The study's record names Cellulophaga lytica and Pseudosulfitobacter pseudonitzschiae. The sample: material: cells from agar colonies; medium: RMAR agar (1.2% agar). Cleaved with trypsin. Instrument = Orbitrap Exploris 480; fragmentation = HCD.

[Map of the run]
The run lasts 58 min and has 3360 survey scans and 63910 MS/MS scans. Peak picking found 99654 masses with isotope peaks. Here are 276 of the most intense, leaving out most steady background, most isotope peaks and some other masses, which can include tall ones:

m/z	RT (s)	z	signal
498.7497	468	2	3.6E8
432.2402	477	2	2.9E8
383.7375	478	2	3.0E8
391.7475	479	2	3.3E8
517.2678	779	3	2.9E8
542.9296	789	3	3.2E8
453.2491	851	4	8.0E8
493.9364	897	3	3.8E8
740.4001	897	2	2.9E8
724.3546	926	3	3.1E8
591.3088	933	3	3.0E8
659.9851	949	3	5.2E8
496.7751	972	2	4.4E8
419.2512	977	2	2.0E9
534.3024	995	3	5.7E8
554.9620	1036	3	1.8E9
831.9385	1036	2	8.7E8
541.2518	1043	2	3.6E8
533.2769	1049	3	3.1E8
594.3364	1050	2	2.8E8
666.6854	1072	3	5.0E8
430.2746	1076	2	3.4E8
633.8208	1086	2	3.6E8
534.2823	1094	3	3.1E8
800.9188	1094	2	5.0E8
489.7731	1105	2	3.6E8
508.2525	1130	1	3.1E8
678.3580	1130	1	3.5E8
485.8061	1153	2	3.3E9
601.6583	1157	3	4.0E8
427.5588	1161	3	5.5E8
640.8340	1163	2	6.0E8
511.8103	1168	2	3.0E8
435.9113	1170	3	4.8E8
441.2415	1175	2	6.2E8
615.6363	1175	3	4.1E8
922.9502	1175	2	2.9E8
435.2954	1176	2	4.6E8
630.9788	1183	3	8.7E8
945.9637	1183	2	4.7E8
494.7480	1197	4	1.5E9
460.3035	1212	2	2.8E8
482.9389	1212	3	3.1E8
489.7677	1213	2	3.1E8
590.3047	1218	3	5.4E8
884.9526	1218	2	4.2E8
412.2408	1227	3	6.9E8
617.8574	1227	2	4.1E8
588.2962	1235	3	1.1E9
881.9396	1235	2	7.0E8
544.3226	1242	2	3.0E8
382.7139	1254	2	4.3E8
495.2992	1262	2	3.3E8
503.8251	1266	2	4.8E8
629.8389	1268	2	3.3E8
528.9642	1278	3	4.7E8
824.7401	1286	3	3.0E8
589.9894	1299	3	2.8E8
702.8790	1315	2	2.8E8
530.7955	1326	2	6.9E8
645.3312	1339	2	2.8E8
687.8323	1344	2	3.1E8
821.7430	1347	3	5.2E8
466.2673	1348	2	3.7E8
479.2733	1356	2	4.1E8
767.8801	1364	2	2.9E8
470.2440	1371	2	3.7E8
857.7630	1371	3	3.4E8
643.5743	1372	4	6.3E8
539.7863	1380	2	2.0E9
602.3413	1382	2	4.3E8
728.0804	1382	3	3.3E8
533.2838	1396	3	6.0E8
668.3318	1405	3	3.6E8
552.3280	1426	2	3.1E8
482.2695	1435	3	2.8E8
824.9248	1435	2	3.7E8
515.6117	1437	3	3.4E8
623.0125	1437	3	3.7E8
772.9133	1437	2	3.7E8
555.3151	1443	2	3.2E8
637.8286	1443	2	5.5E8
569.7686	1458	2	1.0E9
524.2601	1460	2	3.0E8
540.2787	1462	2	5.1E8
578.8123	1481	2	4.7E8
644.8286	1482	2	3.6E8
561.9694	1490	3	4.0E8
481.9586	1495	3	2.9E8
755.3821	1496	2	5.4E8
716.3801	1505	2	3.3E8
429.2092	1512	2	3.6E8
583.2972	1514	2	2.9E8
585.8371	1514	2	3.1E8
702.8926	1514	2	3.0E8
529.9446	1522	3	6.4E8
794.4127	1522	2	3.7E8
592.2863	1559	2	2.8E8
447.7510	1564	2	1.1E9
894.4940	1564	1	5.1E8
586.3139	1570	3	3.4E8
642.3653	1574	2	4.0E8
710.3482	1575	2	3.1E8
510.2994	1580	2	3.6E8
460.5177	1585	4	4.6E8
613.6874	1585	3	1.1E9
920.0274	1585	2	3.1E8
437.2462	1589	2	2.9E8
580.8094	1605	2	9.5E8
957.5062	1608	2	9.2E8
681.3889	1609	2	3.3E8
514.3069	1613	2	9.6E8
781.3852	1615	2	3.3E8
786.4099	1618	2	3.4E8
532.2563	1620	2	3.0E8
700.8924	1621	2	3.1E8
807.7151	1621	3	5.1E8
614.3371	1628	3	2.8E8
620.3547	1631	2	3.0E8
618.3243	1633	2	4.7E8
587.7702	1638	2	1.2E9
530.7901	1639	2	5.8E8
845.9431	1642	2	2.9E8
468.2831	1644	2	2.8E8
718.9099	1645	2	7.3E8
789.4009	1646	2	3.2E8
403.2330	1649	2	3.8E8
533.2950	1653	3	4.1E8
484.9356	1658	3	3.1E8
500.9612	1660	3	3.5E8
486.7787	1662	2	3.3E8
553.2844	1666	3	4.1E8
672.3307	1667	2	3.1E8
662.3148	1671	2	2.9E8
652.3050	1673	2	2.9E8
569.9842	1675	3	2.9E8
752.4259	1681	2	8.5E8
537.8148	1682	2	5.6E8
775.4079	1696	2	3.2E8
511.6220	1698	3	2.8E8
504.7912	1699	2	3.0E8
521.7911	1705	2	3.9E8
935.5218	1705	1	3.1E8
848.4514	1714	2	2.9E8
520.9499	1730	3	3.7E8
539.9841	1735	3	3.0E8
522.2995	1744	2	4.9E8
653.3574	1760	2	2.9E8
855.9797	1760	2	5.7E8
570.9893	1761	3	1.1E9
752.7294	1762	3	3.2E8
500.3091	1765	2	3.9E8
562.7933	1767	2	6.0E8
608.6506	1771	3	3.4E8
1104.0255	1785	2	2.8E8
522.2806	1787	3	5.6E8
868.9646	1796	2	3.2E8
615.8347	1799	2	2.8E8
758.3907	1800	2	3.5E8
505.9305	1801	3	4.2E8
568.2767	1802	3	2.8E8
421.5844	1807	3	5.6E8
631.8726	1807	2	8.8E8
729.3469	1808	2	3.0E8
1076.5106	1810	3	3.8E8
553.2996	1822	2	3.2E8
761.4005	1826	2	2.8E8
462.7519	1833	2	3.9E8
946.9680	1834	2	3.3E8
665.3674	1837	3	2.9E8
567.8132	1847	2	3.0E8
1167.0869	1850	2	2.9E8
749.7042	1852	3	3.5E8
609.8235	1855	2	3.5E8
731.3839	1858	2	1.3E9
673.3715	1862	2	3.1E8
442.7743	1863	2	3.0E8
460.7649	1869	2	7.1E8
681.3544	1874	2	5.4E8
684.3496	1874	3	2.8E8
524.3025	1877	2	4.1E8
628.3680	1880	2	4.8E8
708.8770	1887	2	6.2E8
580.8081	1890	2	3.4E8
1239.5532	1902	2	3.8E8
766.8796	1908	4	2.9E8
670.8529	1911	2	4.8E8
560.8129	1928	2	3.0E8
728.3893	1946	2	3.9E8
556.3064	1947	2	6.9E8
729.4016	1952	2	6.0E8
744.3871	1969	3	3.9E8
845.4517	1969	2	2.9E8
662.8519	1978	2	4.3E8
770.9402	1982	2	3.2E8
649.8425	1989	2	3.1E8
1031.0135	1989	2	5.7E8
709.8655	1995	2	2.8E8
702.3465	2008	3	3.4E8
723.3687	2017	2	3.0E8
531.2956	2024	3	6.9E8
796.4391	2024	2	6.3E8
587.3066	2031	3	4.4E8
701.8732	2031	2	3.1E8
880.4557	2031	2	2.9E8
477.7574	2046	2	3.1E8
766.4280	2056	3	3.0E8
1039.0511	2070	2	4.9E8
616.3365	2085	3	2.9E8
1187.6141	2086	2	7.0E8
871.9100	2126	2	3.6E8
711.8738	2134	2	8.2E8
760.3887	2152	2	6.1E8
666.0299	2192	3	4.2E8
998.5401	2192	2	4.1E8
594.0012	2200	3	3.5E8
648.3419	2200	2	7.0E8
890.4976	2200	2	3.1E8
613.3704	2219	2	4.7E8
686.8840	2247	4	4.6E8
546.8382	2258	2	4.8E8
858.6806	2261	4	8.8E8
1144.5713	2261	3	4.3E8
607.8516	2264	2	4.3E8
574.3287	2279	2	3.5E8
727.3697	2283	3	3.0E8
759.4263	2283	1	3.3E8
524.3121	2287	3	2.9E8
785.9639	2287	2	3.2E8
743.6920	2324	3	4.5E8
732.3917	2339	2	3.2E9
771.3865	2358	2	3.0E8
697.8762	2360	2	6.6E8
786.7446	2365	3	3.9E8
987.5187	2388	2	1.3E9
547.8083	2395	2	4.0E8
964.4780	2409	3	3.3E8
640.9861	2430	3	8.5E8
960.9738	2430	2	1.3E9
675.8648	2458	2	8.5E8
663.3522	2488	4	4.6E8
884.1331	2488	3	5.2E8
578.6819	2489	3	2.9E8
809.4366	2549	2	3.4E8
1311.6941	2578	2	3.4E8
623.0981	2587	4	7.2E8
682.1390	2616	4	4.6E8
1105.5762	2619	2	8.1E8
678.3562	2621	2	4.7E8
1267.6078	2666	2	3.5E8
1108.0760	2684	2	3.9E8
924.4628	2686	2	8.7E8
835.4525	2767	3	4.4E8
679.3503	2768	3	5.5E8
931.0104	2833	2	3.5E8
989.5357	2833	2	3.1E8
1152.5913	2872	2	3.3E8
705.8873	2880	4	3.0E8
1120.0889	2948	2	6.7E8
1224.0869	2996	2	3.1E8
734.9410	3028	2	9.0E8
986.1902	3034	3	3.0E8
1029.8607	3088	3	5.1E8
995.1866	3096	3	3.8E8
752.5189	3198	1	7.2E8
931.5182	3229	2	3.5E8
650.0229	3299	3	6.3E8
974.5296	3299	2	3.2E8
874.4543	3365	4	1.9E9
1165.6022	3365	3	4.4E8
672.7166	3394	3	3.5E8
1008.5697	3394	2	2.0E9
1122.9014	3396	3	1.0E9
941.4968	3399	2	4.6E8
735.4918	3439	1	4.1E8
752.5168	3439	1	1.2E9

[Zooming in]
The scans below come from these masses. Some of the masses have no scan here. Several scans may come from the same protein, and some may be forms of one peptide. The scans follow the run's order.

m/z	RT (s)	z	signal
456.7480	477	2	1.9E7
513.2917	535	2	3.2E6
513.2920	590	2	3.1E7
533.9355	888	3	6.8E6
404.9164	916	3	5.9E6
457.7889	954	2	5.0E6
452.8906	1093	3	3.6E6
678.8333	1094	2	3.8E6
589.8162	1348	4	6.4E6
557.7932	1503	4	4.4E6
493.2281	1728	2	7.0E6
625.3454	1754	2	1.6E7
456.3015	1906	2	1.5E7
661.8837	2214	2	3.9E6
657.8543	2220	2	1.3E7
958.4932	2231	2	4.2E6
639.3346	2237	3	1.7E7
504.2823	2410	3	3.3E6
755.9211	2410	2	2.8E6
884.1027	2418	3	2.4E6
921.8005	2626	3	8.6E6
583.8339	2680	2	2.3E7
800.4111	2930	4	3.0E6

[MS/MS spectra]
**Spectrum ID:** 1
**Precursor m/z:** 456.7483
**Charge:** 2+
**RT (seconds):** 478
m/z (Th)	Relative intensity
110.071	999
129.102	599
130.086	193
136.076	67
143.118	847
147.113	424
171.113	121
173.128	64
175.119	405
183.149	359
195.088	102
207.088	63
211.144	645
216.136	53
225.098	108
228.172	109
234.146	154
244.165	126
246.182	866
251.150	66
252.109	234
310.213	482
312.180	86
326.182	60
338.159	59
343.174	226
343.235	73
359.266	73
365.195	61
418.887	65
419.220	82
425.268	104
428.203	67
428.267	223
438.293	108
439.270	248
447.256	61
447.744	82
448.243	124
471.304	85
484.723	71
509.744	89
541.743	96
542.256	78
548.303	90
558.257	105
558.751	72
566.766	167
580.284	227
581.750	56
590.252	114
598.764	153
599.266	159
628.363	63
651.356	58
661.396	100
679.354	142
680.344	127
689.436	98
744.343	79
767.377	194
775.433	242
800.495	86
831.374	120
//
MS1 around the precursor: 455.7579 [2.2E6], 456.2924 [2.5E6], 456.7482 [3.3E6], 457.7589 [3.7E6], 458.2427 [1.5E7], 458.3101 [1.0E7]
Interpreted peaks:
* 110.07 = imm. H
* 129.10 = y1-H2O
* 130.09 = y1-NH3
* 147.11 = y1
* 216.14 = y2-H2O
* 234.15 = y2
* 251.15 = b2
* 447.74 = parent-H2O++
* 580.28 = b6
* 651.36 = a7
* 679.35 = b7
* 775.43 = y8
Best candidate: HLGSGQVSK
Match confidence: 99%

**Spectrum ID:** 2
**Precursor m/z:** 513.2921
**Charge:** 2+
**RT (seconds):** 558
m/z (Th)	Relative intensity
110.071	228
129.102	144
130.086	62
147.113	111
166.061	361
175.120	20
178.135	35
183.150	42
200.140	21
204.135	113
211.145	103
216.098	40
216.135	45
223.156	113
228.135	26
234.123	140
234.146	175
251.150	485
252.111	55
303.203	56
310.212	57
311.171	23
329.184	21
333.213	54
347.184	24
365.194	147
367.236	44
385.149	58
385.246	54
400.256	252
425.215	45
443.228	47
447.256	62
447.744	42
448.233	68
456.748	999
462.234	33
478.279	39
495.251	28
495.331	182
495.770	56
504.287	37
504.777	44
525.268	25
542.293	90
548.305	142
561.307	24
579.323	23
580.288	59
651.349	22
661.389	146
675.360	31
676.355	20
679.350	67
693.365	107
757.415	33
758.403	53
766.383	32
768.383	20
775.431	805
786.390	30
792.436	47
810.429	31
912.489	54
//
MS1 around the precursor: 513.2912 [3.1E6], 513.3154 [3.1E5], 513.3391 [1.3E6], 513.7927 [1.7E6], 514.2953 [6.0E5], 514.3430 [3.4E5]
Compared with scan 1, this peptide measures about 113.09 Da heavier. Recurring here: that scan's y1, y2 and y8. Shifted by that mass: that scan's b6 to 693.37 (b7 here), b7 to 792.44 (b8 here).
Interpreted peaks:
* 110.07 = imm. H
* 129.10 = y1-H2O
* 130.09 = y1-NH3
* 147.11 = y1
* 200.14 = internal QV-CO
* 216.14 = y2-H2O
* 223.16 = a2
* 228.14 = internal QV
* 234.15 = y2
* 251.15 = b2
* 333.21 = y3
* 347.18 = b7++
* 447.74 = y9-H2O++
* 448.23 = y9-NH3++
* 456.75 = y9++
* 504.29 = parent-H2O++
* 504.78 = parent-NH3++
* 675.36 = b7-H2O
* 693.37 = b7
* 757.42 = y8-H2O
* 758.40 = y8-NH3
* 775.43 = y8
* 792.44 = b8
* 912.49 = y9
Best candidate: IHLGSGQVSK
Match confidence: 98%

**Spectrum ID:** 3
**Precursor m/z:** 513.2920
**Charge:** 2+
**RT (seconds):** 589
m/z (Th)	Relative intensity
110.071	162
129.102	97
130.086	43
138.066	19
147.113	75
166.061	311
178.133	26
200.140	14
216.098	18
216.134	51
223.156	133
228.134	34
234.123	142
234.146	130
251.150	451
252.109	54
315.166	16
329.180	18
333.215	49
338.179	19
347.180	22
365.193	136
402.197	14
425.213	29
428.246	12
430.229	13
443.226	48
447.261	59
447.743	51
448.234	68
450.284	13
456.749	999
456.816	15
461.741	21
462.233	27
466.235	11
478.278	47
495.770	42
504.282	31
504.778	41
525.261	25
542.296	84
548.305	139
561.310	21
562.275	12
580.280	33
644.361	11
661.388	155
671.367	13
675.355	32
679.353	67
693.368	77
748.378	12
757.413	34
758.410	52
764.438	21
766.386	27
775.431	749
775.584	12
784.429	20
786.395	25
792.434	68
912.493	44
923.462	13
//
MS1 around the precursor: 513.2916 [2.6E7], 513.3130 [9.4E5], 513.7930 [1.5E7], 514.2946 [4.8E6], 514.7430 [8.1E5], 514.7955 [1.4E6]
Same precursor as scan 2. Recurring here: scan 2's b7, b8, y1, y2, y3, y8, y9 and y9++.
Interpreted peaks:
* 110.07 = imm. H
* 129.10 = y1-H2O
* 130.09 = y1-NH3
* 147.11 = y1
* 200.14 = internal QV-CO
* 216.13 = y2-H2O
* 223.16 = a2
* 228.13 = internal QV
* 234.15 = y2
* 251.15 = b2
* 315.17 = internal QVS
* 333.22 = y3
* 338.18 = b7-H2O++
* 447.74 = y9-H2O++
* 448.23 = y9-NH3++
* 456.75 = y9++
* 504.28 = parent-H2O++
* 504.78 = parent-NH3++
* 675.36 = b7-H2O
* 693.37 = b7
* 758.41 = y8-NH3
* 764.44 = a8
* 775.43 = y8
* 792.43 = b8
* 912.49 = y9
Best candidate: IHLGSGQVSK
Match confidence: 98%

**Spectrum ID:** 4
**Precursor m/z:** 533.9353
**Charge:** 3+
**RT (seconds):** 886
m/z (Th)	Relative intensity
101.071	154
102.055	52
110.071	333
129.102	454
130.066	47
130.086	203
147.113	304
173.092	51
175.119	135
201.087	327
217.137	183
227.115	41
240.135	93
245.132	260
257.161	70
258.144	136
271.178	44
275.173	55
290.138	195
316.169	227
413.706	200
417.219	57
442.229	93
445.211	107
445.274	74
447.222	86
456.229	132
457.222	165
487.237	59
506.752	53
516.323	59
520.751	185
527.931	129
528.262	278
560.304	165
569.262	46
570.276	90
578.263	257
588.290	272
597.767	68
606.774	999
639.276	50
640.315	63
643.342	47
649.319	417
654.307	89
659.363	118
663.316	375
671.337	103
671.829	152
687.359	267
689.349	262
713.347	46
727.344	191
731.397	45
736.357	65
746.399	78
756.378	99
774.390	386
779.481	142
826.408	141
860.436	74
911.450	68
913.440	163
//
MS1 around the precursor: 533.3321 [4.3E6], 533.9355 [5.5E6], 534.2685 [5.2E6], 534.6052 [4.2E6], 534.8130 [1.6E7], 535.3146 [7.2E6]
Interpreted peaks:
* 101.07 = imm. Q
* 102.06 = imm. E
* 110.07 = imm. H
* 129.10 = y1-H2O
* 130.09 = y1-NH3
* 147.11 = y1
* 227.12 = b2-NH3
* 257.16 = y2-H2O
* 258.14 = y2-NH3
* 275.17 = y2
* 413.71 = y7++
* 445.27 = y4
* 447.22 = b8-H2O++
* 456.23 = b8++
* 457.22 = y8++
* 487.24 = b4
* 506.75 = y9++
* 520.75 = b9++
* 527.93 = parent-H2O+++
* 528.26 = parent-NH3+++
* 560.30 = y5
* 569.26 = b10-H2O++
* 570.28 = b5-H2O
* 578.26 = b10++
* 588.29 = b5
* 597.77 = b11-H2O++
* 606.77 = b11++
* 654.31 = b12-H2O++
* 659.36 = a6
* 663.32 = b12++
* 671.34 = y6-H2O
* 687.36 = b6
* 689.35 = y6
* 727.34 = b13++
* 746.40 = a7
* 756.38 = b7-H2O
* 774.39 = b7
* 826.41 = y7
* 911.45 = b8
* 913.44 = y8
Best candidate: SRGWTVSHEDGLQK
Match confidence: 99%

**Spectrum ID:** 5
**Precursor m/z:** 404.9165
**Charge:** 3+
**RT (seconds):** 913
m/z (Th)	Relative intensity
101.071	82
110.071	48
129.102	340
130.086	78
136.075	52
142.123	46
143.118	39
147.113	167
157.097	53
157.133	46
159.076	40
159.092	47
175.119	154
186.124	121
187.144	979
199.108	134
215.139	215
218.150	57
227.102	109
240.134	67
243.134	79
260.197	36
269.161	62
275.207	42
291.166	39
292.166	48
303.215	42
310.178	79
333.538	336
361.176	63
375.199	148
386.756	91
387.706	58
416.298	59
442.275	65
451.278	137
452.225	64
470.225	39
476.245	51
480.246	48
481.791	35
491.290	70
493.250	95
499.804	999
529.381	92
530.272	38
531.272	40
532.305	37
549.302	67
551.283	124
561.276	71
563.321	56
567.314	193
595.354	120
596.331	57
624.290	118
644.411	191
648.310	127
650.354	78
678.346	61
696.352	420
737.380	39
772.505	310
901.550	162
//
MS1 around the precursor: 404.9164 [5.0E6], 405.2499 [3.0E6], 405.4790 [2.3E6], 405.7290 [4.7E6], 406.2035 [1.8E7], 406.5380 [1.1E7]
Interpreted peaks:
* 175.12 = y1
* 187.14 = a2
* 199.11 = internal PE-CO
* 215.14 = b2
* 227.10 = internal PE
* 303.22 = y2
* 333.54 = y8+++
* 386.76 = y6++
* 416.30 = y3
* 442.28 = y7-H2O++
* 451.28 = y7++
* 470.23 = internal PEKD
* 491.29 = y8-NH3++
* 499.80 = y8++
* 529.38 = y4
* 644.41 = y5
* 772.51 = y6
* 901.55 = y7
Best candidate: TIPEKDLLKR
Match confidence: 99%

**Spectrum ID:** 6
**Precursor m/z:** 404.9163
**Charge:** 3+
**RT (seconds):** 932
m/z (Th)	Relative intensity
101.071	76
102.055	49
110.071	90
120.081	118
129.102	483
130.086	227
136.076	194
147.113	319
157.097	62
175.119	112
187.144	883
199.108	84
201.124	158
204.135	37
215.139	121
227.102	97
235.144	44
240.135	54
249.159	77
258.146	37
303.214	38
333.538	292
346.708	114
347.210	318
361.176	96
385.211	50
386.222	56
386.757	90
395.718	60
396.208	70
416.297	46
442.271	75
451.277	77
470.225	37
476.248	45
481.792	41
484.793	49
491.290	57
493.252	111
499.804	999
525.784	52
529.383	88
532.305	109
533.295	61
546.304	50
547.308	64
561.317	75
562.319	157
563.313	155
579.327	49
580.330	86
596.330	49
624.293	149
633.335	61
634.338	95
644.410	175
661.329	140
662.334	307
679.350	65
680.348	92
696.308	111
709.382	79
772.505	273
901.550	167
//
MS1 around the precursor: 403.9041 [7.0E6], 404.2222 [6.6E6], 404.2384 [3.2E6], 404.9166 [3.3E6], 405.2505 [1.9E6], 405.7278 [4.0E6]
The same precursor as scan 5 and at about the same time. The peaks in common include that scan's y4, y5, y6, y6++, y7, y7++, y8++ and y8+++.
Interpreted peaks:
* 102.06 = imm. E
* 175.12 = y1
* 187.14 = a2
* 215.14 = b2
* 303.21 = y2
* 333.54 = y8+++
* 386.76 = y6++
* 416.30 = y3
* 442.27 = y7-H2O++
* 451.28 = y7++
* 470.23 = internal PEKD
* 491.29 = y8-NH3++
* 499.80 = y8++
* 529.38 = y4
* 644.41 = y5
* 772.51 = y6
* 901.55 = y7
Best candidate: TIPEKDLLKR
Match confidence: 99%

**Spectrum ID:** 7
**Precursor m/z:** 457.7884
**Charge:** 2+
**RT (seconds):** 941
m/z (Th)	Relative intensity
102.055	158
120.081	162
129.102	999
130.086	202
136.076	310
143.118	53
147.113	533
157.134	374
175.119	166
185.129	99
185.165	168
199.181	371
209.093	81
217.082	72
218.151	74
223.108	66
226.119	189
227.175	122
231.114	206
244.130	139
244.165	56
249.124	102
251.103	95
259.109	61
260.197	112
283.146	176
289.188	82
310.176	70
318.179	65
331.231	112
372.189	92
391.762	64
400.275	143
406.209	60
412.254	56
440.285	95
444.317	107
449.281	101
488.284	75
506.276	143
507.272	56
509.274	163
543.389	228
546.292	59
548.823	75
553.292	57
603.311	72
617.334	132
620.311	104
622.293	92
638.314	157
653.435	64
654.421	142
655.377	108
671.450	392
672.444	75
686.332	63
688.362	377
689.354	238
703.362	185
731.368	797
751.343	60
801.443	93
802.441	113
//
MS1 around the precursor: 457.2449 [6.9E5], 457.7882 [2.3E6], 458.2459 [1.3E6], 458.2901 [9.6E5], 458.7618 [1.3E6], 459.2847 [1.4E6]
Interpreted peaks:
* 129.10 = y1-H2O
* 130.09 = y1-NH3
* 147.11 = y1
* 226.12 = b2-H2O
* 244.13 = b2
* 260.20 = y2
* 331.23 = y3
* 372.19 = b3
* 391.76 = y7-NH3++
* 400.28 = y7++
* 412.25 = internal QVLA
* 444.32 = y4
* 543.39 = y5
* 654.42 = y6-NH3
* 655.38 = b6
* 671.45 = y6
Best candidate: DKQVLALK
Match confidence: 99%

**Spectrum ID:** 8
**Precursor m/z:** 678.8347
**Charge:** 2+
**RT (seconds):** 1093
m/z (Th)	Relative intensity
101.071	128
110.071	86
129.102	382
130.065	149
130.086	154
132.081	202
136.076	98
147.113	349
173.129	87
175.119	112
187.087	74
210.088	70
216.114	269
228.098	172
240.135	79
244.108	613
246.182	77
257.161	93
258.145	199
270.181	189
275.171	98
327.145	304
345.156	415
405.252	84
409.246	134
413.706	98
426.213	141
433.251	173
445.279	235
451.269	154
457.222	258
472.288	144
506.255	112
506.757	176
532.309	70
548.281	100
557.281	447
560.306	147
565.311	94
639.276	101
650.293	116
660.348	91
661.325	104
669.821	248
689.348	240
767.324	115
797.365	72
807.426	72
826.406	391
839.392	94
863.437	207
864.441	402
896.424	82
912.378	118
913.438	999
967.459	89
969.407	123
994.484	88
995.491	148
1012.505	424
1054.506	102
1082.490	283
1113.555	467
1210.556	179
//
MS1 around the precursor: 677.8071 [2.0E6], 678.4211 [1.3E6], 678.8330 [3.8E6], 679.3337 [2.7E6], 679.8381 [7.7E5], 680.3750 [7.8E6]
Compared with scan 4, the neutral mass is about 243.13 Da lighter. Recurring here: scan 4's y4, y5, y6, y7, y7++, y8, y8++ and y9++. Shifted by that mass: scan 4's b4 to 244.11 (b2 here), b5 to 345.16 (b3 here).
Interpreted peaks:
* 101.07 = imm. Q
* 110.07 = imm. H
* 129.10 = y1-H2O
* 130.09 = y1-NH3
* 147.11 = y1
* 216.11 = a2
* 244.11 = b2
* 257.16 = y2-H2O
* 258.15 = y2-NH3
* 275.17 = y2
* 327.15 = b3-H2O
* 345.16 = b3
* 413.71 = y7++
* 426.21 = b4-H2O
* 445.28 = y4
* 457.22 = y8++
* 506.76 = y9++
* 548.28 = y10-H2O++
* 557.28 = y10++
* 560.31 = y5
* 669.82 = parent-H2O++
* 689.35 = y6
* 797.37 = b7
* 826.41 = y7
* 912.38 = b8
* 913.44 = y8
* 969.41 = b9
* 1012.51 = y9
* 1082.49 = b10
* 1113.56 = y10
* 1210.56 = b11
Best candidate: GWTVSHEDGLQK
Match confidence: 99%

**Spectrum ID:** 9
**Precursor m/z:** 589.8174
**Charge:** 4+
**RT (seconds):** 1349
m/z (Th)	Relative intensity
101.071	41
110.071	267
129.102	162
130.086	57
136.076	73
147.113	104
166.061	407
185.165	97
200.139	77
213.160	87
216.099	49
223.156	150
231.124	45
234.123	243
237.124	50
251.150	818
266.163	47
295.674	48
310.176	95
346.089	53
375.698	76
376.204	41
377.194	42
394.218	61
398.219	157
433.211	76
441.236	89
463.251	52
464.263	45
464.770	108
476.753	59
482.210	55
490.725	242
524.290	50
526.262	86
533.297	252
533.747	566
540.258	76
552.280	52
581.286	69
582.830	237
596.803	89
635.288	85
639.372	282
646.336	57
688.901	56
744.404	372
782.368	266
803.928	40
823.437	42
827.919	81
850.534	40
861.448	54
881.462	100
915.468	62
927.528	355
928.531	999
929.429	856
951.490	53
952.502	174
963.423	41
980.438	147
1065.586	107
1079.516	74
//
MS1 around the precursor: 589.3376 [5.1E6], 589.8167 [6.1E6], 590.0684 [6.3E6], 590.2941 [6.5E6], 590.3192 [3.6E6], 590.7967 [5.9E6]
Interpreted peaks:
* 101.07 = imm. Q
* 110.07 = imm. H
* 129.10 = y1-H2O
* 130.09 = y1-NH3
* 136.08 = imm. Y
* 147.11 = y1
* 266.16 = b2
* 310.18 = y2
* 346.09 = internal DDD
* 375.70 = b6++
* 376.20 = b3-H2O
* 377.19 = b3-NH3
* 394.22 = b3
* 433.21 = b7++
* 441.24 = y7++
* 476.75 = y8++
* 482.21 = b8-NH3++
* 490.73 = b8++
* 524.29 = y9-H2O++
* 533.30 = y9++
* 540.26 = b9++
* 582.83 = y10++
* 596.80 = b10++
* 639.37 = y11++
* 646.34 = b11++
* 688.90 = y12++
* 744.40 = y6
* 803.93 = y14++
* 861.45 = y15++
* 881.46 = y7
* 952.50 = y8
* 963.42 = b8-NH3
* 980.44 = b8
* 1065.59 = y9
* 1079.52 = b9
Best candidate: KHQLQDDDVLVIAHPSHLYK
Match confidence: 99%

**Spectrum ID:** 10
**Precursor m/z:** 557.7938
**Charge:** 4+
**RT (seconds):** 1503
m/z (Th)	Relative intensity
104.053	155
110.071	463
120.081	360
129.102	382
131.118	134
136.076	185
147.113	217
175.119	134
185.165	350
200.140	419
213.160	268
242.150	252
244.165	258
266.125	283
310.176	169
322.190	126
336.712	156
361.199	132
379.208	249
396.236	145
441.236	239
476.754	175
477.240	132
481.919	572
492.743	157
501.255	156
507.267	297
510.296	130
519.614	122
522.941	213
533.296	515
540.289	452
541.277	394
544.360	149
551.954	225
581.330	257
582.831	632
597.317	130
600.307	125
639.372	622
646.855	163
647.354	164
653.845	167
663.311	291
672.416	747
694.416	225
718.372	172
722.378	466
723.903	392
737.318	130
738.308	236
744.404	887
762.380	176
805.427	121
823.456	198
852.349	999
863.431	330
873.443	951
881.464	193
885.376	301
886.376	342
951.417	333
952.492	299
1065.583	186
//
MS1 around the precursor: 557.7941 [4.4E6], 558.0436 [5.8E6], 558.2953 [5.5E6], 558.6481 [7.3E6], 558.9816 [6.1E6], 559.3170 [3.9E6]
Against scan 9, this peptide measures about 128.09 Da lighter. The peaks in common include that scan's y7, y7++, y8, y8++, y9, y9++, y10++ and y11++. Shifted by that mass: that scan's b3 to 266.13 (b2 here), b8 to 852.35 (b7 here), b9 to 951.42 (b8 here).
Interpreted peaks:
* 110.07 = imm. H
* 129.10 = y1-H2O
* 136.08 = imm. Y
* 147.11 = y1
* 266.13 = b2
* 310.18 = y2
* 322.19 = internal IAH
* 361.20 = b3-H2O
* 379.21 = b3
* 441.24 = y7++
* 476.75 = y8++
* 507.27 = b4
* 533.30 = y9++
* 582.83 = y10++
* 639.37 = y11++
* 647.35 = y5
* 737.32 = b6
* 744.40 = y6
* 852.35 = b7
* 881.46 = y7
* 951.42 = b8
* 952.49 = y8
* 1065.58 = y9
Best candidate: HQLQDDDVLVIAHPSHLYK
Match confidence: 99%
Another precursor seems to contribute: NLHEEDFLGAQLKR, 3+, precursor 557.30. Ions: y1 175.12, y4 544.36, y6 672.42, b6 738.31, b7 885.38

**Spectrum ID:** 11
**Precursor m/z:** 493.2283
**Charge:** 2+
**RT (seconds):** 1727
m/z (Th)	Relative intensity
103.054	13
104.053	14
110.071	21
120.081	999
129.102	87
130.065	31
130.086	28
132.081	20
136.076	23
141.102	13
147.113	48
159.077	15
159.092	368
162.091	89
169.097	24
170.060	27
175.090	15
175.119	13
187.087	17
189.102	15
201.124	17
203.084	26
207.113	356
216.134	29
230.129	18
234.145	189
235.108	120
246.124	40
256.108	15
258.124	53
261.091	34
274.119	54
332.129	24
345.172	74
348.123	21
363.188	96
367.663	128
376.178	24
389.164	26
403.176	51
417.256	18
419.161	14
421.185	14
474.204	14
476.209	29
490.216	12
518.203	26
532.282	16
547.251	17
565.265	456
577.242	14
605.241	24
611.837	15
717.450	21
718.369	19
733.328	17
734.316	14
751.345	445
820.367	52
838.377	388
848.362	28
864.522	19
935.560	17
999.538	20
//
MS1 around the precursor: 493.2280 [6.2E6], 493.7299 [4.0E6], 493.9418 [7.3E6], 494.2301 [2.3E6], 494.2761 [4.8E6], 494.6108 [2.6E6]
Interpreted peaks:
* 104.05 = imm. M
* 120.08 = imm. F
* 129.10 = y1-H2O
* 130.09 = y1-NH3
* 147.11 = y1
* 159.09 = imm. W
* 175.09 = internal AM-CO
* 203.08 = internal AM
* 207.11 = a2
* 216.13 = y2-H2O
* 230.13 = internal WA-CO
* 234.15 = y2
* 235.11 = b2
* 246.12 = internal SW-CO
* 256.11 = internal SW-H2O
* 258.12 = internal WA
* 261.09 = internal ME
* 274.12 = internal SW
* 332.13 = internal AME
* 348.12 = internal MES
* 363.19 = y3
* 367.66 = y6-NH3++
* 376.18 = y6++
* 389.16 = internal WAM
* 403.18 = b3-H2O
* 419.16 = internal AMES
* 421.19 = b3
* 518.20 = internal WAME
* 547.25 = y5-H2O
* 565.27 = y5
* 733.33 = y6-H2O
* 734.32 = y6-NH3
* 751.35 = y6
* 820.37 = y7-H2O
* 838.38 = y7
Best candidate: FSWAMESK
Match confidence: 99%

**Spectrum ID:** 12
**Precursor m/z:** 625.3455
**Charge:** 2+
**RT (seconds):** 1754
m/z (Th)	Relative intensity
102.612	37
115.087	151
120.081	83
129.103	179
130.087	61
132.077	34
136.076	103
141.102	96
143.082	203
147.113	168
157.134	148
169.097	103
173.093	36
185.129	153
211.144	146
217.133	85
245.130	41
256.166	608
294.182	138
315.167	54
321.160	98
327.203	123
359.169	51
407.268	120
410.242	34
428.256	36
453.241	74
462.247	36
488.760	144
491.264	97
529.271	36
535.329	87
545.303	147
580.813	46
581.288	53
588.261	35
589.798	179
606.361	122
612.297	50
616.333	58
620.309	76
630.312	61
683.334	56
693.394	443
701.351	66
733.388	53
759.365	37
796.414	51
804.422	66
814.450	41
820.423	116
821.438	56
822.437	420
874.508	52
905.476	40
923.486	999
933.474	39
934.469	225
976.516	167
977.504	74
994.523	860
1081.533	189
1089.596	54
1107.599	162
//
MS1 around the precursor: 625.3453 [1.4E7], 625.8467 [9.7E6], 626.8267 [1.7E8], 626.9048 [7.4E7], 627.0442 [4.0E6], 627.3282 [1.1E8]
Interpreted peaks:
* 115.09 = a2
* 120.08 = imm. F
* 129.10 = y1-H2O
* 130.09 = y1-NH3
* 143.08 = b2
* 147.11 = y1
* 157.13 = internal AL-CO
* 173.09 = internal AT
* 185.13 = internal AL
* 256.17 = b3
* 294.18 = y2
* 327.20 = b4
* 407.27 = y3
* 410.24 = b5-H2O
* 428.26 = b5
* 453.24 = y8-H2O++
* 462.25 = y8++
* 488.76 = y9-H2O++
* 535.33 = y4
* 545.30 = y10-H2O++
* 606.36 = y5
* 616.33 = parent-H2O++
* 693.39 = y6
* 804.42 = y7-H2O
* 822.44 = y7
* 905.48 = y8-H2O
* 923.49 = y8
* 976.52 = y9-H2O
* 977.50 = y9-NH3
* 994.52 = y9
* 1089.60 = y10-H2O
* 1107.60 = y10
Best candidate: AALATESAQLFK
Match confidence: 99%

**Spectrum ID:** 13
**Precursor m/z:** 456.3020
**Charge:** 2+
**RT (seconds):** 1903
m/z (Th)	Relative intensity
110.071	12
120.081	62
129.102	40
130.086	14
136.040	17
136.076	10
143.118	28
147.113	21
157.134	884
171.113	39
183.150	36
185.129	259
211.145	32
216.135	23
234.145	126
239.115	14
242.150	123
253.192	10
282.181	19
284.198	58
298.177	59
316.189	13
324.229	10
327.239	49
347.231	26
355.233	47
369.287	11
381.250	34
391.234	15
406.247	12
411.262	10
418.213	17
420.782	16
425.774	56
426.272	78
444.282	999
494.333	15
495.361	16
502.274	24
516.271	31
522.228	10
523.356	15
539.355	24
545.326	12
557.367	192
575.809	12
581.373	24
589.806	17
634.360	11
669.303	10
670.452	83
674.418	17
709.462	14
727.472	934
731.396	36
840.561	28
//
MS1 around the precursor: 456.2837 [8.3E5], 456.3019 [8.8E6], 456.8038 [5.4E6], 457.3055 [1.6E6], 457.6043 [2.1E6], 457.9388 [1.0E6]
Interpreted peaks:
* 129.10 = y1-H2O
* 130.09 = y1-NH3
* 143.12 = internal LG-CO
* 147.11 = y1
* 157.13 = a2
* 171.11 = internal LG
* 183.15 = internal IP-CO
* 185.13 = b2
* 211.15 = internal IP
* 216.14 = y2-H2O
* 234.15 = y2
* 242.15 = b3
* 284.20 = internal LGL
* 298.18 = internal PLS
* 324.23 = internal LIP
* 327.24 = a4
* 347.23 = y3
* 355.23 = b4
* 381.25 = internal GLIP
* 411.26 = internal IPLS
* 420.78 = y8++
* 426.27 = y4-H2O
* 444.28 = y4
* 539.36 = y5-H2O
* 557.37 = y5
* 670.45 = y6
* 709.46 = y7-H2O
* 727.47 = y7
* 840.56 = y8
Best candidate: ALGLIPLSK
Match confidence: 99%

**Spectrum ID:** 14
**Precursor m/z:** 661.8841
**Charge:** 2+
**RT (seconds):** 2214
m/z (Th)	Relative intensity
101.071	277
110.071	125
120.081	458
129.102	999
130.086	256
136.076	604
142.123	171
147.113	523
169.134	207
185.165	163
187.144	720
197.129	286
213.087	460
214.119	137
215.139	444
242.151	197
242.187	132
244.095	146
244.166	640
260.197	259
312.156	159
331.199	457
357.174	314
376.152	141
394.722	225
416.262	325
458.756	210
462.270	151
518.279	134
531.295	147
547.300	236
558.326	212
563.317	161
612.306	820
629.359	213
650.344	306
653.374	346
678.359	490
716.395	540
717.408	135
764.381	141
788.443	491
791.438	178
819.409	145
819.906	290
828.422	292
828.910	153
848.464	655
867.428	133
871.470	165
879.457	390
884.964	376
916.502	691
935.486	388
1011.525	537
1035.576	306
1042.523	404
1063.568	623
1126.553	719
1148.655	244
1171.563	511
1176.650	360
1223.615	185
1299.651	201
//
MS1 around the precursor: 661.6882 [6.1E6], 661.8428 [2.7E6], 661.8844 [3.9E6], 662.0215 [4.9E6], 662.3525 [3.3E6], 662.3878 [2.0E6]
Interpreted peaks:
* 101.07 = imm. Q
* 120.08 = imm. F
* 129.10 = y1-H2O
* 130.09 = y1-NH3
* 136.08 = imm. Y
* 147.11 = y1
* 242.19 = y2-H2O
* 260.20 = y2
* 394.72 = b6++
* 458.76 = b7++
* 547.30 = b4
* 653.37 = parent-NH3++
* 788.44 = b6
* 916.50 = b7
* 1035.58 = a8
* 1063.57 = b8
* 1148.66 = a9
* 1176.65 = b9
Best candidate: RYNLLQQFLK
Match confidence: 99%
Another precursor seems to contribute: VPDYGLFDAGLR, 2+, precursor 661.84. Ions: b2 197.13, b3 312.16, y4 416.26, y6 678.36, y7 791.44, y8 848.46, y9 1011.53, y10 1126.55

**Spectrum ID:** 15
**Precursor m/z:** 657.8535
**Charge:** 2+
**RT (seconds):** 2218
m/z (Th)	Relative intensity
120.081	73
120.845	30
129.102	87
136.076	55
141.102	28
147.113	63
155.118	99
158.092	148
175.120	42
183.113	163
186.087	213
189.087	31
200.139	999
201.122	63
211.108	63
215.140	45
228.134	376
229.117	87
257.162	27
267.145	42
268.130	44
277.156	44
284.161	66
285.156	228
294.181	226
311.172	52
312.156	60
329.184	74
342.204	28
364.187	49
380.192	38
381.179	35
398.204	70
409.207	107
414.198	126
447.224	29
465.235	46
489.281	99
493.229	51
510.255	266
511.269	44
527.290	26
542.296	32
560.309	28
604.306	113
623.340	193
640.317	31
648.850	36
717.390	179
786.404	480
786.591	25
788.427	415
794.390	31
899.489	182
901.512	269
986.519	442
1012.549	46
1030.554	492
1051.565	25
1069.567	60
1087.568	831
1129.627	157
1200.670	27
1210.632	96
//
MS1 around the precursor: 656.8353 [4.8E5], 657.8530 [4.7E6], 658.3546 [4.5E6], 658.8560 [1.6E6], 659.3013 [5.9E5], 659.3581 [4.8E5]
Interpreted peaks:
* 158.09 = a2
* 175.12 = y1
* 186.09 = b2
* 257.16 = a3
* 267.15 = b3-H2O
* 268.13 = b3-NH3
* 285.16 = b3
* 342.20 = internal VEI
* 414.20 = b4
* 489.28 = y4
* 510.26 = b5-NH3
* 527.29 = b5
* 604.31 = y5
* 648.85 = parent-H2O++
* 717.39 = y6
* 788.43 = y7
* 901.51 = y8
* 1012.55 = y9-H2O
* 1030.55 = y9
* 1129.63 = y10
* 1200.67 = y11
Best candidate: NAVEIALDNLSR
Match confidence: 99%
Another precursor seems to contribute: NLTSIYLTDFK, 2+, precursor 657.85. Ions: y1 147.11, b2 228.13, y2 294.18, b3 329.18, y3 409.21, y5 623.34, y6 786.40, y7 899.49, y8 986.52, y9 1087.57

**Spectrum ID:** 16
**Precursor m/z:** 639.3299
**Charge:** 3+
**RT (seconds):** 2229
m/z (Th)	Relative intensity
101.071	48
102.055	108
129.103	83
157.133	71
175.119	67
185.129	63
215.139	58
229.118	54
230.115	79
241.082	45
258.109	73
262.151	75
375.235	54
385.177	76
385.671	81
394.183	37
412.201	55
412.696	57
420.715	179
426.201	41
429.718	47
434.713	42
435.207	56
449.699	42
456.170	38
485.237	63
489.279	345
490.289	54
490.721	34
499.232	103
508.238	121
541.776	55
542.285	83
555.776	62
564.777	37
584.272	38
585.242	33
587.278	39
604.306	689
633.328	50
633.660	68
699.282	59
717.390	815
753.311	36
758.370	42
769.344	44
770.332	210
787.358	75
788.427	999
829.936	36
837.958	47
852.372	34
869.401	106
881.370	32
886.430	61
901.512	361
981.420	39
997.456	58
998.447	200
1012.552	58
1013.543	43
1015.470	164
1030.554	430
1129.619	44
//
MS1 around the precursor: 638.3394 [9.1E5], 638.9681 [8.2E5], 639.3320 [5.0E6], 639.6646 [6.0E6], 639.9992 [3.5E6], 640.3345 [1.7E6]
Against scan 15, the neutral mass is about 601.28 Da heavier. Recurring here: scan 15's y1, y4, y5, y6, y7, y8, y9 and y10. Shifted by that mass: that scan's b2 to 787.36 (b7 here), b3 to 886.43 (b8 here), b4 to 1015.47 (b9 here).
Interpreted peaks:
* 101.07 = a1
* 102.06 = imm. E
* 157.13 = internal IA-CO
* 175.12 = y1
* 185.13 = internal IA
* 229.12 = internal VE
* 230.12 = a2
* 241.08 = b2-NH3
* 258.11 = b2
* 262.15 = y2
* 375.24 = y3
* 385.18 = b7-H2O++
* 385.67 = b7-NH3++
* 394.18 = b7++
* 434.71 = b8-H2O++
* 435.21 = b8-NH3++
* 456.17 = b4-H2O
* 489.28 = y4
* 499.23 = b9-H2O++
* 508.24 = b9++
* 555.78 = b10-H2O++
* 564.78 = b10++
* 584.27 = b5-H2O
* 587.28 = y5-NH3
* 604.31 = y5
* 633.33 = parent-H2O+++
* 633.66 = parent-NH3+++
* 717.39 = y6
* 769.34 = b7-H2O
* 770.33 = b7-NH3
* 787.36 = b7
* 788.43 = y7
* 829.94 = y15++
* 869.40 = b8-NH3
* 886.43 = b8
* 901.51 = y8
* 997.46 = b9-H2O
* 998.45 = b9-NH3
* 1012.55 = y9-H2O
* 1015.47 = b9
* 1030.55 = y9
* 1129.62 = y10
Best candidate: QESEKNAVEIALDNLSR
Match confidence: 99%

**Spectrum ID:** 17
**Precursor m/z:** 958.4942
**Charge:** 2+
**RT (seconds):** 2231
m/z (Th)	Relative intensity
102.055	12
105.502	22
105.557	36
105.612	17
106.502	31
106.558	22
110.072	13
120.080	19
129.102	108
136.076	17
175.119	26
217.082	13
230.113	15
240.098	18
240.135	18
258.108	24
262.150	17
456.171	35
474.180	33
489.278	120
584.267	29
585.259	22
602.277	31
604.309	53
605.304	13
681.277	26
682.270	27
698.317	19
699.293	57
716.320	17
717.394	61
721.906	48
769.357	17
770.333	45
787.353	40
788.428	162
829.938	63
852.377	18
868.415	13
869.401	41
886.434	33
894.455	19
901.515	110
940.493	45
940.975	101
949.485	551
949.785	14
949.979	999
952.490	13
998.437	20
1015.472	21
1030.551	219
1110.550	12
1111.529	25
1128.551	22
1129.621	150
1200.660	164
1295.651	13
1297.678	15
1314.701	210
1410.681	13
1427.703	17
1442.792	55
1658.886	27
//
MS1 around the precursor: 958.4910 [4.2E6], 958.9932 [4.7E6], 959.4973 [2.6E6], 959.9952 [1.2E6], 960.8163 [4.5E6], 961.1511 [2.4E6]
The same neutral mass as scan 16, at another charge and at about the same time. The peaks in common include scan 16's y4, y5, y6, y7, y8, y9, y10 and y15++.
Interpreted peaks:
* 102.06 = imm. E
* 175.12 = y1
* 217.08 = internal ES
* 230.11 = a2
* 240.10 = b2-H2O
* 258.11 = b2
* 262.15 = y2
* 456.17 = b4-H2O
* 474.18 = b4
* 489.28 = y4
* 584.27 = b5-H2O
* 585.26 = b5-NH3
* 602.28 = b5
* 604.31 = y5
* 698.32 = b6-H2O
* 699.29 = b6-NH3
* 716.32 = b6
* 717.39 = y6
* 721.91 = y13++
* 769.36 = b7-H2O
* 770.33 = b7-NH3
* 787.35 = b7
* 788.43 = y7
* 829.94 = y15++
* 868.42 = b8-H2O
* 869.40 = b8-NH3
* 886.43 = b8
* 894.46 = y16++
* 901.52 = y8
* 949.49 = parent-H2O++
* 949.98 = parent-NH3++
* 998.44 = b9-NH3
* 1015.47 = b9
* 1030.55 = y9
* 1110.55 = b10-H2O
* 1111.53 = b10-NH3
* 1128.55 = b10
* 1129.62 = y10
* 1200.66 = y11
* 1295.65 = b12-NH3
* 1297.68 = y12-NH3
* 1314.70 = y12
* 1410.68 = b13-NH3
* 1427.70 = b13
* 1442.79 = y13
* 1658.89 = y15
Best candidate: QESEKNAVEIALDNLSR
Match confidence: 99%

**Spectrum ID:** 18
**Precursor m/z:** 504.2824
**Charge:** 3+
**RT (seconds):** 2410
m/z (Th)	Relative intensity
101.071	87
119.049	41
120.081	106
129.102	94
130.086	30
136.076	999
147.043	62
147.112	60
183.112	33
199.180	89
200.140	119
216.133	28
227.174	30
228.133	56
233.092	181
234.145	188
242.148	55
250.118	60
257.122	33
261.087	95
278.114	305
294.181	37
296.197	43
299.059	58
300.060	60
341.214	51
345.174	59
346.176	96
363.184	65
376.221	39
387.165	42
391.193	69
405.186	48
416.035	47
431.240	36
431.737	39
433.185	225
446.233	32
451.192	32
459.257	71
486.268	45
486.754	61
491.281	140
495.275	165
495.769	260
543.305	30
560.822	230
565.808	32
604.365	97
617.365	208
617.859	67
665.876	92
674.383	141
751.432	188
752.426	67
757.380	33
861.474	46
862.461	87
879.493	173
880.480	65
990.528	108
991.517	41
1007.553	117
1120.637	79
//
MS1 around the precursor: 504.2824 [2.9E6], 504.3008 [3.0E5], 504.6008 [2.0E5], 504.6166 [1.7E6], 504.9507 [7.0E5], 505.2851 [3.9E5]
Interpreted peaks:
* 101.07 = imm. Q
* 120.08 = imm. F
* 129.10 = y1-H2O
* 130.09 = y1-NH3
* 136.08 = imm. Y
* 147.11 = y1
* 199.18 = internal LL-CO
* 200.14 = internal NL-CO
* 216.13 = y2-H2O
* 227.17 = internal LL
* 228.13 = internal NL
* 234.15 = y2
* 242.15 = internal LQ
* 250.12 = a2
* 257.12 = internal QQ
* 261.09 = b2-NH3
* 278.11 = b2
* 345.17 = y3-H2O
* 363.18 = y3
* 376.22 = y6++
* 391.19 = b3
* 431.24 = y7-H2O++
* 431.74 = y7-NH3++
* 486.27 = b4-H2O
* 491.28 = y4
* 495.28 = y8-H2O++
* 495.77 = y8-NH3++
* 560.82 = y9++
* 604.37 = y5
* 617.37 = y10++
* 665.88 = y11-NH3++
* 674.38 = y11++
* 751.43 = y6
* 861.47 = y7-H2O
* 862.46 = y7-NH3
* 879.49 = y7
* 990.53 = y8-NH3
* 1007.55 = y8
* 1120.64 = y9
Best candidate: YNLLQQFLKESK
Match confidence: 99%

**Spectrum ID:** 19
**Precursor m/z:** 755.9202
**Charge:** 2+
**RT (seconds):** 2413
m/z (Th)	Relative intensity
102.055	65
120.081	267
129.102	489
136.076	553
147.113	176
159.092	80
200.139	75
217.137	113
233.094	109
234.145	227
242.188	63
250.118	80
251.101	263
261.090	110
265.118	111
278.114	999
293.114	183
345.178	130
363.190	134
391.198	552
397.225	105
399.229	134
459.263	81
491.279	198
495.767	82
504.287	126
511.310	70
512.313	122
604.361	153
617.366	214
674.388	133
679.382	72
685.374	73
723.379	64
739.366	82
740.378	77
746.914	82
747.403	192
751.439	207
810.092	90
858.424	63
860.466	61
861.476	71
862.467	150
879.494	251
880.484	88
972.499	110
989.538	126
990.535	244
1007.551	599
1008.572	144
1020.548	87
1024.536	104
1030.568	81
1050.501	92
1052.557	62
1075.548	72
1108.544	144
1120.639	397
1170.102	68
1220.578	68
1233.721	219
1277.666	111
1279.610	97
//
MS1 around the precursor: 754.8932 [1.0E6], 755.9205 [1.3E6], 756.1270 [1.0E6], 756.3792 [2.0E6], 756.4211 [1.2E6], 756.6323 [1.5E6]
The same neutral mass as scan 18, in a different charge state and at about the same time. Recurring here: that scan's y4, y5, y6, y7, y8, y9, y10++ and y11++.
Interpreted peaks:
* 102.06 = imm. E
* 120.08 = imm. F
* 129.10 = y1-H2O
* 136.08 = imm. Y
* 147.11 = y1
* 234.15 = y2
* 242.19 = internal LK
* 250.12 = a2
* 261.09 = b2-NH3
* 278.11 = b2
* 345.18 = y3-H2O
* 363.19 = y3
* 391.20 = b3
* 491.28 = y4
* 495.77 = y8-NH3++
* 504.29 = b4
* 604.36 = y5
* 617.37 = y10++
* 674.39 = y11++
* 746.91 = parent-H2O++
* 747.40 = parent-NH3++
* 751.44 = y6
* 861.48 = y7-H2O
* 862.47 = y7-NH3
* 879.49 = y7
* 989.54 = y8-H2O
* 990.54 = y8-NH3
* 1007.55 = y8
* 1020.55 = b8
* 1120.64 = y9
* 1233.72 = y10
* 1277.67 = b10
Best candidate: YNLLQQFLKESK
Match confidence: 99%

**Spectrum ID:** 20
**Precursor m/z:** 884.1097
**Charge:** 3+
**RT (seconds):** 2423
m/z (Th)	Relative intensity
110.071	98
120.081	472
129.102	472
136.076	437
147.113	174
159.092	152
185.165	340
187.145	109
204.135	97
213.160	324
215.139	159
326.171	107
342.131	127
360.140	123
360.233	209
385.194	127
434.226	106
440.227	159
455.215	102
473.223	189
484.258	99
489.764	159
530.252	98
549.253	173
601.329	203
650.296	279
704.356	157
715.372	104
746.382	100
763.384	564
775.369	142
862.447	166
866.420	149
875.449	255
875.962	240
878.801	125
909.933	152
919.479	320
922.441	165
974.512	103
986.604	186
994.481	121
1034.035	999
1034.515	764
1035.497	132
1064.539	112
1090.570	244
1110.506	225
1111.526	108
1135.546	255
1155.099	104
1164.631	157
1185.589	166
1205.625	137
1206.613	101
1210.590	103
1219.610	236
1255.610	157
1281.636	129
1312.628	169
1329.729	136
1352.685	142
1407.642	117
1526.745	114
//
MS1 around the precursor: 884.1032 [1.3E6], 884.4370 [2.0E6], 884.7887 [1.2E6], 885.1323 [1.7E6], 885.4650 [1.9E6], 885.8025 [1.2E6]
Interpreted peaks:
* 120.08 = imm. F
* 129.10 = y1-H2O
* 136.08 = imm. Y
* 147.11 = y1
* 185.17 = a2
* 187.15 = internal LT-CO
* 204.14 = y2
* 213.16 = b2
* 215.14 = internal LT
* 360.23 = b3
* 434.23 = y4
* 549.25 = y5
* 650.30 = y6
* 763.38 = y7
* 862.45 = y8
* 866.42 = b15++
* 919.48 = y9
* 1034.52 = y10
* 1110.51 = y20++
* 1135.55 = y11
* 1205.63 = b11
* 1210.59 = y22-H2O++
* 1352.69 = b12
Best candidate: VLFAPEKEFSGFYTDGVLTDTEGK
Match confidence: 90%

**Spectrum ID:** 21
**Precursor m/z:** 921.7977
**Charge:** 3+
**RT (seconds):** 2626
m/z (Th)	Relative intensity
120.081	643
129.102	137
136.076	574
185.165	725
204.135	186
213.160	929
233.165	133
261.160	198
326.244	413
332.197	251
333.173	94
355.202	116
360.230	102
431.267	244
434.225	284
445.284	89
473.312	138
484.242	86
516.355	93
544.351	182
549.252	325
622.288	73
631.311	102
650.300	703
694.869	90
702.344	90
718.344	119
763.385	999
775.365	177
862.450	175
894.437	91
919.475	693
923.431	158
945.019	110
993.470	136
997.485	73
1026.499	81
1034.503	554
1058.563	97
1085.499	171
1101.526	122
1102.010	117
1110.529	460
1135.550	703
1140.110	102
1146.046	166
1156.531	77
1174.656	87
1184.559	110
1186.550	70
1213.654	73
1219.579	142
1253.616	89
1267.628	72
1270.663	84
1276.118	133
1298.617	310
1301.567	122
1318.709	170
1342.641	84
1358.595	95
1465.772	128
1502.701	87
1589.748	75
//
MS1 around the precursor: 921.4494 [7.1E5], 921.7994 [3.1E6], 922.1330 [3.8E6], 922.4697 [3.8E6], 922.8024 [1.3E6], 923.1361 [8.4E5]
Against scan 20, the neutral mass is about 113.06 Da heavier. Shared peaks include scan 20's y5, y6, y7, y8, y9, y10, y11 and y20++. Moved by the same mass: that scan's b11 to 1318.71 (b12 here), b12 to 1465.77 (b13 here).
Interpreted peaks:
* 120.08 = imm. F
* 129.10 = y1-H2O
* 136.08 = imm. Y
* 185.17 = a2
* 204.14 = y2
* 213.16 = b2
* 233.17 = internal LF-CO
* 261.16 = internal LF
* 326.24 = b3
* 332.20 = internal LFA
* 333.17 = y3
* 360.23 = internal VLF
* 431.27 = internal VLFA
* 434.23 = y4
* 473.31 = b4
* 484.24 = internal PEKE
* 516.36 = a5
* 544.35 = b5
* 549.25 = y5
* 631.31 = internal PEKEF
* 650.30 = y6
* 718.34 = internal PEKEFS
* 763.39 = y7
* 862.45 = y8
* 919.48 = y9
* 997.49 = y18++
* 1034.50 = y10
* 1101.53 = y20-H2O++
* 1102.01 = y20-NH3++
* 1110.53 = y20++
* 1135.55 = y11
* 1146.05 = y21++
* 1174.66 = b10
* 1219.58 = y22++
* 1276.12 = y23++
* 1298.62 = y12
* 1318.71 = b12
* 1465.77 = b13
* 1502.70 = y14
* 1589.75 = y15
Best candidate: LVLFAPEKEFSGFYTDGVLTDTEGK
Match confidence: 99%

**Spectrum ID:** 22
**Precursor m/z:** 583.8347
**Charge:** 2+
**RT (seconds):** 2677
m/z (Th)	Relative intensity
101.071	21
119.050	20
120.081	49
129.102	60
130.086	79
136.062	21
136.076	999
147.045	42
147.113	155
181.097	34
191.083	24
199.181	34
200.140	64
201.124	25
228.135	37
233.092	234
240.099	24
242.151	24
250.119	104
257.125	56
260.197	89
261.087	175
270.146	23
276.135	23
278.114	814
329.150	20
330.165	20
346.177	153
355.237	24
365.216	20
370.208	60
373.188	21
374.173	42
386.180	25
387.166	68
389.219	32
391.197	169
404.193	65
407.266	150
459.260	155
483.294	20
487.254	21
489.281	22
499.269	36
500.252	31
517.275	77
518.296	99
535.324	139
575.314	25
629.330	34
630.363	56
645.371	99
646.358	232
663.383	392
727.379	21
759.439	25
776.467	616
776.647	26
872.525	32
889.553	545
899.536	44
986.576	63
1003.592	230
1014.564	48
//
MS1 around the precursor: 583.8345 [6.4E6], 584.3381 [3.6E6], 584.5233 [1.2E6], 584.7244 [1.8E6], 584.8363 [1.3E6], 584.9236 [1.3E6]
Against scan 14, the neutral mass is about 156.10 Da lighter. Shared peaks include that scan's y1 and y2. Moved by the same mass: scan 14's b4 to 391.20 (b3 here).
Interpreted peaks:
* 101.07 = imm. Q
* 120.08 = imm. F
* 129.10 = y1-H2O
* 130.09 = y1-NH3
* 136.08 = imm. Y
* 147.11 = y1
* 200.14 = internal NL-CO
* 228.14 = internal NL
* 242.15 = internal LQ
* 250.12 = a2
* 257.13 = internal QQ
* 260.20 = y2
* 261.09 = b2-NH3
* 276.14 = internal QF
* 278.11 = b2
* 355.24 = internal LLQ
* 370.21 = internal LQQ
* 373.19 = b3-H2O
* 374.17 = b3-NH3
* 389.22 = internal QFL
* 391.20 = b3
* 404.19 = internal QQF
* 407.27 = y3
* 483.29 = internal LLQQ
* 487.25 = b4-NH3
* 517.28 = internal LQQF
* 518.30 = y4-NH3
* 535.32 = y4
* 575.31 = parent-NH3++
* 646.36 = y5-NH3
* 663.38 = y5
* 759.44 = y6-NH3
* 776.47 = y6
* 872.53 = y7-NH3
* 889.55 = y7
* 986.58 = y8-NH3
* 1003.59 = y8
Best candidate: YNLLQQFLK
Match confidence: 99%

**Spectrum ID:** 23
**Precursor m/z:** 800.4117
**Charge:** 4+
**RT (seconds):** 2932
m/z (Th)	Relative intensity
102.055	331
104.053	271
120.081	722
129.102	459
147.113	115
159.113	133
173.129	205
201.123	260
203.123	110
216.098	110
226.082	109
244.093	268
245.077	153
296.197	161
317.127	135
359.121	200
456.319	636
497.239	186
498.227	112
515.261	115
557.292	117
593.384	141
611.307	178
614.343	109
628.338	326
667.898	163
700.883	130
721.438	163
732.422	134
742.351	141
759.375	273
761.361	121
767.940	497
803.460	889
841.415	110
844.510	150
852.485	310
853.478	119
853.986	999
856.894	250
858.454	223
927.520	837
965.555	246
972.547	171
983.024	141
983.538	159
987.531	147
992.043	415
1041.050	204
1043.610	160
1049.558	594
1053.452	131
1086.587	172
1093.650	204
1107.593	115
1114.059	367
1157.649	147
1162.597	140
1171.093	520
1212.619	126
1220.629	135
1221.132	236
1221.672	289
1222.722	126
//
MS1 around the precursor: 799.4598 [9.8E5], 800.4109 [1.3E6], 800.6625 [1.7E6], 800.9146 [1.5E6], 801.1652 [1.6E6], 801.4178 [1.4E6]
Interpreted peaks:
* 102.06 = imm. E
* 104.05 = imm. M
* 120.08 = imm. F
* 129.10 = y1-H2O
* 147.11 = y1
* 173.13 = a2
* 201.12 = b2
* 216.10 = internal EN-CO
* 226.08 = internal EN-H2O
* 244.09 = internal EN
* 245.08 = internal ED
* 296.20 = b3-H2O
* 317.13 = internal NAM
* 359.12 = internal NED
* 456.32 = y4
* 557.29 = b5
* 593.38 = y5
* 611.31 = b6-NH3
* 628.34 = b6
* 667.90 = y11++
* 721.44 = y6
* 732.42 = y12++
* 742.35 = b7-NH3
* 759.38 = b7
* 767.94 = y13++
* 803.46 = y14++
* 841.42 = b8-NH3
* 852.49 = y7
* 853.99 = y15++
* 858.45 = b8
* 927.52 = y16++
* 965.56 = y8
* 983.02 = y17-H2O++
* 983.54 = y17-NH3++
* 992.04 = y17++
* 1041.05 = y18-NH3++
* 1049.56 = y18++
* 1093.65 = y9
* 1114.06 = y19++
* 1162.60 = y20-NH3++
* 1171.09 = y20++
* 1220.63 = y21++
* 1221.13 = y21++ M+1
Best candidate: LSLENAMVNEDEFTAAEIQKIMQHPIVK
Match confidence: 99%

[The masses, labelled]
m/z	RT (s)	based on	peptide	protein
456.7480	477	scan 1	HLGSGQVSK	Conserved protein, with weak BamHI domain (F0REE2)
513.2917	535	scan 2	IHLGSGQVSK	Conserved protein, with weak BamHI domain (F0REE2)
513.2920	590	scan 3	IHLGSGQVSK	Conserved protein, with weak BamHI domain (F0REE2)
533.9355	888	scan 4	SRGWTVSHEDGLQK	Conserved protein, with weak BamHI domain (F0REE2)
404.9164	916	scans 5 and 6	TIPEKDLLKR	Conserved protein, with weak BamHI domain (F0REE2)
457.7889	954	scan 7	DKQVLALK	Conserved protein, with weak BamHI domain (F0REE2)
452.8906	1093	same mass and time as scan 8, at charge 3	GWTVSHEDGLQK	Conserved protein, with weak BamHI domain (F0REE2)
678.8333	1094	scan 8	GWTVSHEDGLQK	Conserved protein, with weak BamHI domain (F0REE2)
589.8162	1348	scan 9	KHQLQDDDVLVIAHPSHLYK	Conserved protein, with weak BamHI domain (F0REE2)
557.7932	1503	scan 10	HQLQDDDVLVIAHPSHLYK	Conserved protein, with weak BamHI domain (F0REE2)
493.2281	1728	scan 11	FSWAMESK	Conserved protein, with weak BamHI domain (F0REE2)
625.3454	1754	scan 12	AALATESAQLFK	Conserved protein, with weak BamHI domain (F0REE2)
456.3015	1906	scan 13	ALGLIPLSK	Conserved protein, with weak BamHI domain (F0REE2)
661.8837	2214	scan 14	RYNLLQQFLK	Conserved protein, with weak BamHI domain (F0REE2)
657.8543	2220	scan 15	NAVEIALDNLSR	Conserved protein, with weak BamHI domain (F0REE2)
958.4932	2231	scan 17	QESEKNAVEIALDNLSR	Conserved protein, with weak BamHI domain (F0REE2)
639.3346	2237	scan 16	QESEKNAVEIALDNLSR	Conserved protein, with weak BamHI domain (F0REE2)
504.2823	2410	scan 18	YNLLQQFLKESK	Conserved protein, with weak BamHI domain (F0REE2)
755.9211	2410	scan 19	YNLLQQFLKESK	Conserved protein, with weak BamHI domain (F0REE2)
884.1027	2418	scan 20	VLFAPEKEFSGFYTDGVLTDTEGK	Conserved protein, with weak BamHI domain (F0REE2)
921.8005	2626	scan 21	LVLFAPEKEFSGFYTDGVLTDTEGK	Conserved protein, with weak BamHI domain (F0REE2)
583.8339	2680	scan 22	YNLLQQFLK	Conserved protein, with weak BamHI domain (F0REE2)
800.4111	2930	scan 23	LSLENAMVNEDEFTAAEIQKIMQHPIVK	Conserved protein, with weak BamHI domain (F0REE2)

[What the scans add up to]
- Scans 1, 2, 3, 4, 5, 6, 7, 8, 9, 10, 11, 12, 13, 14, 15, 16, 17, 18, 19, 20, 21, 22 and 23: 19 peptides of Conserved protein, with weak BamHI domain (Celly_2096, F0REE2). These scans cover residues 1189-1219, 1226-1242, 1252-1259, 1308-1315, 1330-1357, 1363-1407, 1467-1480, 1564-1575 and 1597-1606 of its 1662 residues.